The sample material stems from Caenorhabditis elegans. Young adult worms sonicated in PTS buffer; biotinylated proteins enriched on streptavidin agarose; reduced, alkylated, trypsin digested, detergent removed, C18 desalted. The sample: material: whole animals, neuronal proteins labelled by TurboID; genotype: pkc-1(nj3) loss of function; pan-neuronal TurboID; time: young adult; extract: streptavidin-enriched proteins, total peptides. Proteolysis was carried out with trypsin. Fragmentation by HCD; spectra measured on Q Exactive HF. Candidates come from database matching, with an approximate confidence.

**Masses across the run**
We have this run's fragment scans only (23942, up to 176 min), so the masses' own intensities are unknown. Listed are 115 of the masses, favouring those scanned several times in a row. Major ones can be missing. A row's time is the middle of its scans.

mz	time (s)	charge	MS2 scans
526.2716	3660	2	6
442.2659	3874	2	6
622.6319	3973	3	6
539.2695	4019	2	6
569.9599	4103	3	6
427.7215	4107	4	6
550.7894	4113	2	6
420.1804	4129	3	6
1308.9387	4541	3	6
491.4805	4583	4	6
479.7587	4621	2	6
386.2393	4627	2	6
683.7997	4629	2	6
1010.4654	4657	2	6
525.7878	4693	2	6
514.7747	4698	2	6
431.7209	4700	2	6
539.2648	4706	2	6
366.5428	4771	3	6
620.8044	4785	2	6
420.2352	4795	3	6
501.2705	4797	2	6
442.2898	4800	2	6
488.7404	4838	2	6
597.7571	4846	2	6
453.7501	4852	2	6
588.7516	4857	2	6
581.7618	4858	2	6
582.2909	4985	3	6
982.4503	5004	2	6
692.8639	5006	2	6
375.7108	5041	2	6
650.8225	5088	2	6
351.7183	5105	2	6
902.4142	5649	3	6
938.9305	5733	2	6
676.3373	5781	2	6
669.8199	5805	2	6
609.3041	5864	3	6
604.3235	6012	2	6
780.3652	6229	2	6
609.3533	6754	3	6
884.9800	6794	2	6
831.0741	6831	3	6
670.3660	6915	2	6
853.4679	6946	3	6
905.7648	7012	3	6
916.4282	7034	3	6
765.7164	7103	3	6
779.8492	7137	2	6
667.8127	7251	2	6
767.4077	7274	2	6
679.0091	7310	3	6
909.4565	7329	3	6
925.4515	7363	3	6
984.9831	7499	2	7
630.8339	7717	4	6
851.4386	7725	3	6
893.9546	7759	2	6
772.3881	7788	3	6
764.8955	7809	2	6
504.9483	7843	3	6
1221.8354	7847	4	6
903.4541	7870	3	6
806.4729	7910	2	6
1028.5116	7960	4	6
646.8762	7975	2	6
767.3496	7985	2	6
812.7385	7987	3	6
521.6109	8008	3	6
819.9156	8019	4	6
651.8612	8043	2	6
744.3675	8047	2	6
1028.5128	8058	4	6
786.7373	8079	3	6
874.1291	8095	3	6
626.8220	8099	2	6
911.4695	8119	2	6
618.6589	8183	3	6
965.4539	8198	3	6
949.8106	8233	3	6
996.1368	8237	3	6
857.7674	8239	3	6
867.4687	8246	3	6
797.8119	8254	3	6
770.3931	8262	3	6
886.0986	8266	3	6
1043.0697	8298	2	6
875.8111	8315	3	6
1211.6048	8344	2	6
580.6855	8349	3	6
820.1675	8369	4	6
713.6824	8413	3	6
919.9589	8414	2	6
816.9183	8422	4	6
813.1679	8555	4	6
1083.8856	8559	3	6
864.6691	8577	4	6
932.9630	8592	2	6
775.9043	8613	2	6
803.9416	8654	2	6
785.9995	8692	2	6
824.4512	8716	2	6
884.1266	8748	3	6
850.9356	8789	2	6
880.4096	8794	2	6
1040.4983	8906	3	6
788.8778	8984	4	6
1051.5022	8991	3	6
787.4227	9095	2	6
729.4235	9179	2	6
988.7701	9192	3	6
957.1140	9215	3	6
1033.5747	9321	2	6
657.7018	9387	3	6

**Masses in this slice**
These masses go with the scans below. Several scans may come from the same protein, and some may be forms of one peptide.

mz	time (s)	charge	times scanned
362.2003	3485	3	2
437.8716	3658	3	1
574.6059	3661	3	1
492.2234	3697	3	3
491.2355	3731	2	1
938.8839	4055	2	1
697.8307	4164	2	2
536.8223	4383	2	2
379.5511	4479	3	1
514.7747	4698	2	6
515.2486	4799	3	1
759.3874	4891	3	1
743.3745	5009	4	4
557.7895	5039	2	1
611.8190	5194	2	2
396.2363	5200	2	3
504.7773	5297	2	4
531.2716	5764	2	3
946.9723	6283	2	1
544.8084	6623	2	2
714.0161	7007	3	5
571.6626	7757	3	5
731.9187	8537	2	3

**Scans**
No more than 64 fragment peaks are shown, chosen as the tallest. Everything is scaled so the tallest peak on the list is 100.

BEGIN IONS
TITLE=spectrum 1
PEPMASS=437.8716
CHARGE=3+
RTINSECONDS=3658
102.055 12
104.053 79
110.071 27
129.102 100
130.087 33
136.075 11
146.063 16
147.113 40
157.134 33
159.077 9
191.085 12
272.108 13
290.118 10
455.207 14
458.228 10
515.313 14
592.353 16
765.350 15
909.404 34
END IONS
Fragment matches:
m/z 129.102: y1-H2O
m/z 104.053: immonium M
m/z 147.113: y1
m/z 909.404: y9
m/z 130.087: y1-NH3
m/z 110.071: immonium H
m/z 765.350: y7
m/z 455.207: y9^2
m/z 272.108: b3-H2O
m/z 191.085: a2
m/z 136.075: immonium Y
m/z 458.228: y4
m/z 290.118: b3
m/z 159.077: internal SA
Proposed peptide: MSAIGSGSYHSSK - strong
Protein: Peptidase A1 domain-containing protein (asp-2, Q86NE0)

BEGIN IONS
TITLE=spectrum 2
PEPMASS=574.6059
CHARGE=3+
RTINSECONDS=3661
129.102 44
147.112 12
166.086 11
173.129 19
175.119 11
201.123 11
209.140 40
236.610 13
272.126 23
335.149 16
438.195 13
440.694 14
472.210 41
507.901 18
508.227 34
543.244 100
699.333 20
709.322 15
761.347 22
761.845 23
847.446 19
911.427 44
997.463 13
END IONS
Fragment matches:
m/z 543.244: y4
m/z 472.210: y3
m/z 272.126: y4^2
m/z 761.845: y14^2 isotope
m/z 761.347: y14^2
m/z 699.333: y6
m/z 173.129: a2
m/z 507.901: y14^3
m/z 335.149: y2
m/z 997.463: y9
m/z 236.610: y3^2
m/z 438.195: internal PPNE
m/z 201.123: b2
m/z 175.119: y1
Proposed peptide: VTPPNESPSNGVAHC(cam)R - strong
Protein: UPF0375 protein ule-4 (ule-4, O62053)

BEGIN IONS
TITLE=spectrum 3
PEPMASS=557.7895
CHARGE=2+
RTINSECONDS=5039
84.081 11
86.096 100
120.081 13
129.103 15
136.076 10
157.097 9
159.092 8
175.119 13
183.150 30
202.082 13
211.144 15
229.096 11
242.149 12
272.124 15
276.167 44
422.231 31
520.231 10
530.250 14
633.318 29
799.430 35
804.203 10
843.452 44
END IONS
Fragment matches:
m/z 86.096: immonium L/I
m/z 276.167: y2
m/z 843.452: y7
m/z 422.231: y7^2
m/z 183.150: internal PL-CO
m/z 633.318: y5
m/z 272.124: b3
m/z 129.103: a2
m/z 211.144: internal PL
m/z 175.119: y1
m/z 520.231: y4
m/z 157.097: b2
Proposed peptide: VGDPLLEDTR - very strong
Protein: Aldehyde dehydrogenase domain-containing protein (alh-12, Q7Z1Q3)

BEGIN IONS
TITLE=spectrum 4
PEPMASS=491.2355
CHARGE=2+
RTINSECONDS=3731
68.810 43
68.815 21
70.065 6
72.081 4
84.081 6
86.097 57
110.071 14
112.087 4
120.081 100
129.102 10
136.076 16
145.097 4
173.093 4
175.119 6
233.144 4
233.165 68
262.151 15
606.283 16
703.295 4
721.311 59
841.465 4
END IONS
Fragment matches:
m/z 120.081: immonium F
m/z 233.165: a2
m/z 721.311: y6
m/z 86.097: immonium L/I
m/z 606.283: y5
m/z 262.151: y2
m/z 175.119: y1
m/z 703.295: b6-NH3
m/z 112.087: immonium R-NH3
Proposed peptide: FIDTNESR - moderate

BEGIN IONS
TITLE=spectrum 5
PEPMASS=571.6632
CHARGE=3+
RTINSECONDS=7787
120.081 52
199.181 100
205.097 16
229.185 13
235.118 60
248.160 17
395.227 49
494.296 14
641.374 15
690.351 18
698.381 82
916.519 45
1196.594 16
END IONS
Fragment matches:
m/z 199.181: a2
m/z 698.381: y6
m/z 235.118: internal PH
m/z 120.081: immonium F
m/z 395.227: y3
m/z 916.519: b8
m/z 690.351: internal PHIVEN
m/z 248.160: y2
m/z 205.097: internal GF
m/z 494.296: y4
Proposed peptide: LLPHIVENVGFVFTK - strong
Protein: Large ribosomal subunit protein uL10 (rplp-0, Q93572)

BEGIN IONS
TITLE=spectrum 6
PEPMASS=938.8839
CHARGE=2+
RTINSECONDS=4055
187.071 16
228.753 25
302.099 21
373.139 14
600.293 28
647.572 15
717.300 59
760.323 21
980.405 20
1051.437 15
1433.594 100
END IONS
Fragment matches:
m/z 1433.594: y13
m/z 717.300: y13^2
m/z 302.099: b3
m/z 187.071: b2
m/z 373.139: b4
Proposed peptide: GEDAAPGPDAGYC(cam)PC(cam)PSR - weak
Protein: Cuticle collagen 19 (col-19, P18835), if the peptide is right

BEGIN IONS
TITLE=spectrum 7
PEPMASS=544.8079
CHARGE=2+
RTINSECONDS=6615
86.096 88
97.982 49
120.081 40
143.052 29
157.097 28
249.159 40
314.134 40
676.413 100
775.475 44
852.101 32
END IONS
Fragment matches:
m/z 676.413: y6
m/z 86.096: immonium L/I
m/z 775.475: y7
m/z 314.134: b3
m/z 120.081: immonium F
m/z 157.097: a2
Proposed peptide: SPEVAIFGIR - weak
Protein: TOG domain-containing protein (gcn-1, B3CJ34), if the peptide is right

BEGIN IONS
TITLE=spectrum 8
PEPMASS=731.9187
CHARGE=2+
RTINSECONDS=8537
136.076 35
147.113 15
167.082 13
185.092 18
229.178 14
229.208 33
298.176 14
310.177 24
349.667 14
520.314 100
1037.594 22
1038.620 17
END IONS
Fragment matches:
m/z 520.314: y4
m/z 136.076: immonium Y
m/z 310.177: y2
m/z 1037.594: y9
m/z 185.092: internal PS
m/z 147.113: y1
m/z 298.176: internal PSL
m/z 167.082: internal PS-H2O
Proposed peptide: GAPSLFASLVPLYK - strong
Protein: N-alpha-acetyltransferase 16, NatA auxiliary subunit (hpo-29, Q8WTL6)

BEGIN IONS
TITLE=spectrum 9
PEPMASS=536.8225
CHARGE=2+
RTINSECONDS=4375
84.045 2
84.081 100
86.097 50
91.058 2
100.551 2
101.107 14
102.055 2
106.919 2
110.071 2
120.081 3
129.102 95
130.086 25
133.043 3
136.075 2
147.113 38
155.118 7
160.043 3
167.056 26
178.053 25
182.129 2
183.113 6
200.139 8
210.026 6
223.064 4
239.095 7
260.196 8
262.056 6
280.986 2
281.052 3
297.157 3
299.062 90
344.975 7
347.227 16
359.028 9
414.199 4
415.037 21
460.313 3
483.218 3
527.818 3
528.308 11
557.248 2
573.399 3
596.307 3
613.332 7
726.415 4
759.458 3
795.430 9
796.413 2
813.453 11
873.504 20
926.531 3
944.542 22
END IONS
Fragment matches:
m/z 84.081: immonium K-NH3
m/z 129.102: y1-H2O
m/z 86.097: immonium L/I
m/z 147.113: y1
m/z 130.086: y1-NH3
m/z 944.542: y9
m/z 873.504: y8
m/z 347.227: y3
m/z 101.107: a1
m/z 528.308: precursor-NH3^2
m/z 813.453: b8
m/z 795.430: b8-H2O
m/z 200.139: b2
m/z 260.196: y2
m/z 613.332: b6
m/z 183.113: b2-NH3
m/z 726.415: b7
m/z 414.199: internal NGEI
m/z 483.218: b5-NH3
m/z 596.307: b6-NH3
m/z 759.458: y7
m/z 460.313: y4
m/z 926.531: b9
m/z 527.818: precursor-H2O^2
m/z 297.157: b3-NH3
m/z 573.399: y5
m/z 796.413: b8-NH3
m/z 102.055: immonium E
m/z 182.129: b2-H2O
m/z 84.045: immonium E-H2O
Proposed peptide: KANGEILSIK - very strong
Protein: Large ribosomal subunit protein eL20 (rpl-18A, O44480)

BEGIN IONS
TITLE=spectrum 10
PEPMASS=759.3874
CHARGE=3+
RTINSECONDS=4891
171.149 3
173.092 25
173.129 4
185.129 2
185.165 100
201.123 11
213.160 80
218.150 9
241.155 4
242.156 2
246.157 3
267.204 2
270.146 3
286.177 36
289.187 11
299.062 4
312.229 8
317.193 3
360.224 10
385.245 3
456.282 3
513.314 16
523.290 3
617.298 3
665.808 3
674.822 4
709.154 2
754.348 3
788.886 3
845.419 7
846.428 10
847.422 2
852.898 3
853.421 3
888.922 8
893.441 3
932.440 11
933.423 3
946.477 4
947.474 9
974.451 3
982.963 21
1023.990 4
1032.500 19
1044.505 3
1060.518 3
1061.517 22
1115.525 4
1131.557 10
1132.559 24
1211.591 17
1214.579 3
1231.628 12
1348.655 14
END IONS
Fragment matches:
m/z 185.165: a2
m/z 213.160: b2
m/z 982.963: y20^2
m/z 1032.500: y21^2
m/z 1211.591: y12
m/z 932.440: y19^2
m/z 201.123: y2-NH3
m/z 289.187: y3
m/z 360.224: y4
m/z 218.150: y2
m/z 888.922: y18^2
m/z 312.229: b3
m/z 674.822: y13^2
m/z 1023.990: y21-NH3^2
m/z 893.441: y9
m/z 974.451: y20-NH3^2
m/z 523.290: y5
Proposed peptide: IVVTSSNAGVHGNFGQANYAAAK - very strong
Protein: SCP2 domain-containing protein (dhs-28, Q21481)

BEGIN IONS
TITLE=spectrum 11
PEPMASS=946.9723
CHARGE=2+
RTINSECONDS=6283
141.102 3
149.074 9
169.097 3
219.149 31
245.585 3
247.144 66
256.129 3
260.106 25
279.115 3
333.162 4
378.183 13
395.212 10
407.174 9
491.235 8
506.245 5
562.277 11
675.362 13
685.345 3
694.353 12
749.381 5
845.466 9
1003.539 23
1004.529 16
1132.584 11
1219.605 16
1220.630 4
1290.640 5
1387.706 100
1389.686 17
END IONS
Fragment matches: none
Proposed peptide: not identified

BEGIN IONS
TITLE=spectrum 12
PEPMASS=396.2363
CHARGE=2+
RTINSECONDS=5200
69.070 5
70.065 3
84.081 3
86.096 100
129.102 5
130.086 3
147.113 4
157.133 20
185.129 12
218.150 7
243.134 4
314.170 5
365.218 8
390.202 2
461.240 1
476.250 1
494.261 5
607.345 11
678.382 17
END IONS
Fragment matches:
m/z 86.096: immonium L/I
m/z 157.133: a2
m/z 678.382: y6
m/z 185.129: b2
m/z 607.345: y5
m/z 365.218: y3
m/z 218.150: y2
m/z 129.102: y1-H2O
m/z 494.261: y4
m/z 314.170: internal AIE
m/z 147.113: y1
m/z 243.134: internal IE
m/z 84.081: immonium K-NH3
m/z 130.086: y1-NH3
m/z 390.202: internal IEF
m/z 476.250: y4-H2O
m/z 461.240: internal AIEF
Proposed peptide: IAIEFAK - strong
Protein: Glutamate dehydrogenase (gdh-1, Q23621)

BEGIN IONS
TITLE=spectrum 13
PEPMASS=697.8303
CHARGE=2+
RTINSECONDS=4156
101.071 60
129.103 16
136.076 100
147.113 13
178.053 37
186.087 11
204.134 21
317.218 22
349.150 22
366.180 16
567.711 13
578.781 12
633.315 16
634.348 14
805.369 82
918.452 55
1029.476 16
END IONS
Fragment matches:
m/z 136.076: immonium Y
m/z 805.369: y8
m/z 101.071: immonium Q
m/z 918.452: y9
m/z 317.218: y3
m/z 349.150: b3
m/z 204.134: y2
m/z 129.103: y1-H2O
m/z 633.315: y6
m/z 1029.476: y10-NH3
m/z 147.113: y1
m/z 578.781: y11-H2O^2
m/z 186.087: internal GQ
Proposed peptide: YGQQLGDNSDLGK - very strong
Protein: Endophilin-A homolog (unc-57, B1V8A0)

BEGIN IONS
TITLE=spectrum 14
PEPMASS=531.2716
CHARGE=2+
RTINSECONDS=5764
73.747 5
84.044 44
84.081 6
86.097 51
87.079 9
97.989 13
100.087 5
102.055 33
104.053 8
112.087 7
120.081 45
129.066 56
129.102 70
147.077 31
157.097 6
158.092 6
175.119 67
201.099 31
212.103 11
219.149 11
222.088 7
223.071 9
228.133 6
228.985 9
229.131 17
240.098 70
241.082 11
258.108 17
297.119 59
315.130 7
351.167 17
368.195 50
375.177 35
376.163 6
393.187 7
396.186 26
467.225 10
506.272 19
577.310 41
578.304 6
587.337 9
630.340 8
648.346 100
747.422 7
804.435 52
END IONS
Fragment matches:
m/z 648.346: y5
m/z 240.098: b2-H2O
m/z 129.102: internal GV-CO
m/z 175.119: y1
m/z 297.119: b3-H2O
m/z 804.435: y7
m/z 86.097: immonium L/I
m/z 84.044: immonium E-H2O
m/z 577.310: y4
m/z 375.177: y2-H2O
m/z 102.055: a1
m/z 396.186: b4-H2O
m/z 506.272: y3
m/z 258.108: b2
m/z 241.082: b2-NH3
m/z 467.225: b5-H2O
m/z 747.422: y6
m/z 112.087: immonium R-NH3
m/z 393.187: y2
m/z 315.130: b3
m/z 157.097: internal GV
m/z 376.163: y2-NH3
m/z 228.133: internal GVA
m/z 158.092: y1-NH3
Proposed peptide: EQGVAALW(diox)R - strong
Protein: ADP/ATP translocase (ant-1.1, O45865)

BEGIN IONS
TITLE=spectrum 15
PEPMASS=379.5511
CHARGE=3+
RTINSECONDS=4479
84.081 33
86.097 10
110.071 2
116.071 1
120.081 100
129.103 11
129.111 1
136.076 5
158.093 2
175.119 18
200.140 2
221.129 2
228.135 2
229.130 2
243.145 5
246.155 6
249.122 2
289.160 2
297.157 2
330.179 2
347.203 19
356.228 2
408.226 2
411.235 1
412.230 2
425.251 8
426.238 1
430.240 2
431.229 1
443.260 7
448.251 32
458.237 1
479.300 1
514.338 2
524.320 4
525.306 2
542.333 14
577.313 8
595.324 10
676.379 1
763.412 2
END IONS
Fragment matches:
m/z 120.081: immonium F
m/z 84.081: immonium K-NH3
m/z 448.251: y4
m/z 347.203: y3
m/z 175.119: y1
m/z 542.333: b5
m/z 86.097: immonium L/I
m/z 595.324: y5
m/z 425.251: b4-H2O
m/z 577.313: y5-H2O
m/z 443.260: b4
m/z 246.155: y2
m/z 243.145: b2
m/z 524.320: b5-H2O
m/z 525.306: b5-NH3
m/z 200.140: internal NL-CO
m/z 229.130: y2-NH3
m/z 514.338: a5
m/z 158.093: y1-NH3
m/z 221.129: internal FT-CO
m/z 289.160: y5-H2O^2
m/z 430.240: y4-H2O
m/z 763.412: y7-H2O
m/z 356.228: b3
m/z 228.135: internal NL
m/z 249.122: internal FT
m/z 330.179: y3-NH3
m/z 426.238: b4-NH3
m/z 676.379: y6-H2O
m/z 431.229: y4-NH3
Proposed peptide: KNLSVFTTAR - very strong
Protein: Large ribosomal subunit protein eL20 (rpl-18A, O44480)

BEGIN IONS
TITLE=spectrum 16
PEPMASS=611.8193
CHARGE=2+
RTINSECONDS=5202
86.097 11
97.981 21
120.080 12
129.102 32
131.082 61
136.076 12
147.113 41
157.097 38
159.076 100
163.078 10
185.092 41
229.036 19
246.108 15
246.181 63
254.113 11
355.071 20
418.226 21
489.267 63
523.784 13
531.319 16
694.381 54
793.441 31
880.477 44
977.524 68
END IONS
Fragment matches:
m/z 159.076: b2
m/z 977.524: y9
m/z 246.181: y2
m/z 489.267: y9^2
m/z 131.082: a2
m/z 694.381: y6
m/z 880.477: y8
m/z 147.113: y1
m/z 185.092: internal SP
m/z 157.097: internal SP-CO
m/z 129.102: y1-H2O
m/z 793.441: y7
m/z 418.226: y4
m/z 531.319: y5
m/z 246.108: b3
m/z 523.784: y10-H2O^2
m/z 136.076: immonium Y
m/z 86.097: immonium L/I
Proposed peptide: SASPSVYLGDVK - very strong
Protein: SCP2 domain-containing protein (dhs-28, Q21481)

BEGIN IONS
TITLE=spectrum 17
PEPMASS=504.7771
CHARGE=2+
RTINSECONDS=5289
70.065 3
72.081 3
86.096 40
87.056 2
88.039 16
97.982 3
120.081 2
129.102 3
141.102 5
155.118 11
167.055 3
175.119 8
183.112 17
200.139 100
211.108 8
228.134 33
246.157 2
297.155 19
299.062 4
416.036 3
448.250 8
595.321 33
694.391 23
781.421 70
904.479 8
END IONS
Relative to scan 15, the neutral mass is about 128.09 Da lighter. Recurring here: that scan's y1, y2, y4 and y5. Shifted by that mass: that scan's b3 to 228.134 (b2 here).
Fragment matches:
m/z 200.139: a2
m/z 781.421: y7
m/z 86.096: immonium L/I
m/z 228.134: b2
m/z 595.321: y5
m/z 694.391: y6
m/z 297.155: b3-H2O
m/z 448.250: y4
m/z 175.119: y1
m/z 211.108: b2-NH3
m/z 72.081: immonium V
m/z 120.081: immonium F
m/z 87.056: a1
m/z 246.157: y2
Proposed peptide: NLSVFTTAR - very strong
Protein: Large ribosomal subunit protein eL20 (rpl-18A, O44480)

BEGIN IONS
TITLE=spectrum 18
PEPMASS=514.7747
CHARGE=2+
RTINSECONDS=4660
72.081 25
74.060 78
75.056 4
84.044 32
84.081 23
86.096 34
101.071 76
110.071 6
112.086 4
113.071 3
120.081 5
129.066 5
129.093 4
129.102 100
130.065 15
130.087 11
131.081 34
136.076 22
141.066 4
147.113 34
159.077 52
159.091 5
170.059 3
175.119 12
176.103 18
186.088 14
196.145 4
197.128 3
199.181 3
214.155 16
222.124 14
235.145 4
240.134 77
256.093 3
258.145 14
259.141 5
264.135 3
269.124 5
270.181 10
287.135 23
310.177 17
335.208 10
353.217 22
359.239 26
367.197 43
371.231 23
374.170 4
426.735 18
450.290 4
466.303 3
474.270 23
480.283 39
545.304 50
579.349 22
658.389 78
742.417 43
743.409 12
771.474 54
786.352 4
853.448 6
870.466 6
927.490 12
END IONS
Fragment matches:
m/z 129.102: y1-H2O
m/z 74.060: a1
m/z 101.071: immonium Q
m/z 159.077: b2
m/z 367.197: y3
m/z 742.417: y6
m/z 480.283: y4
m/z 86.096: immonium L/I
m/z 131.081: a2
m/z 147.113: y1
m/z 84.044: immonium Q-NH3
m/z 72.081: immonium V
m/z 84.081: immonium K-NH3
m/z 287.135: b3
m/z 136.076: immonium Y
m/z 579.349: y5
m/z 310.177: y2
m/z 927.490: y8
m/z 130.087: y1-NH3
m/z 270.181: internal VLG
m/z 853.448: y7-NH3
m/z 870.466: y7
m/z 269.124: b3-H2O
m/z 259.141: a3
m/z 141.066: b2-H2O
Proposed peptide: TGQYVLGYK - very strong
Protein: Large ribosomal subunit protein eL30 (rpl-30, Q9XWS4)
Likely co-fragmented peptide: EKILADALR (2+), giving y1 175.119, b2 258.145, y3 359.239, b3 371.231, y4 474.270, y5 545.304, y6 658.389, y7 771.474

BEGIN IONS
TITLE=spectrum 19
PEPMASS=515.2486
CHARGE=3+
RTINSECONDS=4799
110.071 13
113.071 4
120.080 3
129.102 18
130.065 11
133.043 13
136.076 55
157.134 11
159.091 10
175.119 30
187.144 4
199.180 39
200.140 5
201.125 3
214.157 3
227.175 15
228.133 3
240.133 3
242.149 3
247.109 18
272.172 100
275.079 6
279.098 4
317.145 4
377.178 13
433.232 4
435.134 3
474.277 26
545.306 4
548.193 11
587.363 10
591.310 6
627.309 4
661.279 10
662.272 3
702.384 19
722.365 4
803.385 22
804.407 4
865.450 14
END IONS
Fragment matches:
m/z 136.076: immonium Y
m/z 175.119: y1
m/z 474.277: y4
m/z 702.384: y6
m/z 865.450: y7
m/z 133.043: immonium C(cam)
m/z 548.193: b4-H2O
m/z 587.363: y5
m/z 661.279: b5-H2O
m/z 433.232: y7^2
m/z 435.134: b3-NH3
Proposed peptide: QYC(cam)NIYDIGNKR - strong
Protein: Aspartic protease 6 (asp-6, O01530)

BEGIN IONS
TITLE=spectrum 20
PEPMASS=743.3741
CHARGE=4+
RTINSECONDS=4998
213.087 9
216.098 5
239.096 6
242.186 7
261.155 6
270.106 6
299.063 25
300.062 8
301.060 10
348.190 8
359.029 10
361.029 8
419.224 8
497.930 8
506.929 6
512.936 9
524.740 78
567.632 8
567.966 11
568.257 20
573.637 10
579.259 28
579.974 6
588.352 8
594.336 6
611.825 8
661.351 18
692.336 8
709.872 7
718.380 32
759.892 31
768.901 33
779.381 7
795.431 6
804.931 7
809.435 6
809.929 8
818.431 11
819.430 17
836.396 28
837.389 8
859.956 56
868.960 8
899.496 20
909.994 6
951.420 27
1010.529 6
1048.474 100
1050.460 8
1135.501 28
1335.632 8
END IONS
Fragment matches:
m/z 1048.474: y11
m/z 524.740: y11^2
m/z 859.956: b16-H2O^2
m/z 768.901: b14^2
m/z 718.380: b13^2
m/z 759.892: b14-H2O^2
m/z 1135.501: y12
m/z 579.259: y6
m/z 836.396: y9
m/z 951.420: y10
m/z 568.257: y12^2
m/z 661.351: b12^2
m/z 818.431: b15^2
m/z 512.936: b14^3
m/z 213.087: internal PD
m/z 809.929: b15-NH3^2
m/z 868.960: b16^2
m/z 692.336: y7
m/z 419.224: y5
m/z 611.825: b11^2
m/z 348.190: y4
m/z 1335.632: y14
m/z 709.872: b13-NH3^2
m/z 242.186: b2
m/z 779.381: y8
m/z 261.155: y3
m/z 809.435: b15-H2O^2
m/z 909.994: b17-NH3^2
m/z 1010.529: b19^2
m/z 594.336: b5
m/z 216.098: internal TN
Proposed peptide: LKTNHIGHTGYVNTVTVSPDGSLC(cam)ASGGK - very strong
Protein: Small ribosomal subunit protein RACK1 (rack-1, Q21215)

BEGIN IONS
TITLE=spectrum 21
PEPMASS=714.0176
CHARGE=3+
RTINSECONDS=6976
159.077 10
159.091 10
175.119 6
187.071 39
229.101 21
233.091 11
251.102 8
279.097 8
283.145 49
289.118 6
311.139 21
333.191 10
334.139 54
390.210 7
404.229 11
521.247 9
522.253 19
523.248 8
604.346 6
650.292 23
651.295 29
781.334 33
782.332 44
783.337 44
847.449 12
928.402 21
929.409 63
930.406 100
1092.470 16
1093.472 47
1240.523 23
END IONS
Fragment matches: none
Proposed peptide: no peptide assigned
A peptide near this m/z would explain some peaks: GEFYFMEMNTR (2+), giving y1 175.119, b2 187.071, b3 334.139, y3 390.210, y4 521.247, y5 650.292, y6 781.334, y7 928.402

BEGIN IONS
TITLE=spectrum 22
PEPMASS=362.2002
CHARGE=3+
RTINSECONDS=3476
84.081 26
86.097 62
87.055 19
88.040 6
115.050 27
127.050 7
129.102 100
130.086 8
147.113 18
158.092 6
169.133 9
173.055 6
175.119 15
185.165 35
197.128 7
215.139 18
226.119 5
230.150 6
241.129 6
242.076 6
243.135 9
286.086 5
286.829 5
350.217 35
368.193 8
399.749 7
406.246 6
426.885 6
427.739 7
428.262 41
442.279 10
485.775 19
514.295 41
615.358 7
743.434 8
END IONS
Fragment matches:
m/z 428.262: y8^2
m/z 350.217: y6^2
m/z 115.050: b2
m/z 485.775: y9^2
m/z 87.055: a2
m/z 175.119: y1
m/z 442.279: y4
m/z 399.749: y7^2
m/z 158.092: y1-NH3
m/z 88.040: immonium D
Proposed peptide: GGDGVTRPAVR - very strong
Protein: CTP synthase (ctps-1, A0A8S4QD99)

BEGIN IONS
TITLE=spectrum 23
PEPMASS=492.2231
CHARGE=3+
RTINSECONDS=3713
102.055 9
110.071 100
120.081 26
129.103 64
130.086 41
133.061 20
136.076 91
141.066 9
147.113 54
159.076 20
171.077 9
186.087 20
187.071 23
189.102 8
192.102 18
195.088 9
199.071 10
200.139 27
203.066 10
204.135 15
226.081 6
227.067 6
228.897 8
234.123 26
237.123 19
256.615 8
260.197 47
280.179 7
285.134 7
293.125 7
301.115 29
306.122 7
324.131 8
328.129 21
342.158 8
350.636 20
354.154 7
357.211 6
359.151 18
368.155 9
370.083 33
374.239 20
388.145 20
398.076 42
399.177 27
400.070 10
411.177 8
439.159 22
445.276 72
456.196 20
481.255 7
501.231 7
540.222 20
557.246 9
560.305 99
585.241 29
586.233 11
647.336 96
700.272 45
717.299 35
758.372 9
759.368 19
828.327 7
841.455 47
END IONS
Fragment matches: none
Proposed peptide: not identified

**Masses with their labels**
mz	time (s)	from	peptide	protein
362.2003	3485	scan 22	GGDGVTRPAVR	ctps-1
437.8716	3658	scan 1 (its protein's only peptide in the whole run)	MSAIGSGSYHSSK	asp-2 (rests on one peptide)
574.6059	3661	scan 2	VTPPNESPSNGVAHC(cam)R	ule-4
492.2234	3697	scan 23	no label	-
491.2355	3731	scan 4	FIDTNESR (uncertain)	-
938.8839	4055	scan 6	GEDAAPGPDAGYC(cam)PC(cam)PSR (uncertain)	col-19, if the peptide is right
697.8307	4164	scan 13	YGQQLGDNSDLGK	unc-57
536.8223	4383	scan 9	KANGEILSIK	rpl-18A
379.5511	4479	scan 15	KNLSVFTTAR	rpl-18A
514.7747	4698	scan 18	TGQYVLGYK	rpl-30
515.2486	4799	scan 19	QYC(cam)NIYDIGNKR	asp-6
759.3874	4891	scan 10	IVVTSSNAGVHGNFGQANYAAAK	dhs-28
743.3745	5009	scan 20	LKTNHIGHTGYVNTVTVSPDGSLC(cam)ASGGK	rack-1
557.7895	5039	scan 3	VGDPLLEDTR	alh-12
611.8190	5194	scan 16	SASPSVYLGDVK	dhs-28
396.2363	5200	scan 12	IAIEFAK	gdh-1
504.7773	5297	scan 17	NLSVFTTAR	rpl-18A
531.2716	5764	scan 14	EQGVAALW(diox)R	ant-1.1
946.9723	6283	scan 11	no label	-
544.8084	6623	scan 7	SPEVAIFGIR (uncertain)	gcn-1, if the peptide is right
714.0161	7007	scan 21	no label	-
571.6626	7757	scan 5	LLPHIVENVGFVFTK	rplp-0
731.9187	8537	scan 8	GAPSLFASLVPLYK	hpo-29

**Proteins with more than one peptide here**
- Scans 9, 15 and 17: 3 peptides of Large ribosomal subunit protein eL20 (rpl-18A, O44480). These scans cover residues 59-68 and 165-174 of its 180 residues.
- Scans 10 and 16: 2 peptides of SCP2 domain-containing protein (dhs-28, Q21481). These scans cover residues 144-166 and 366-377 of its 436 residues.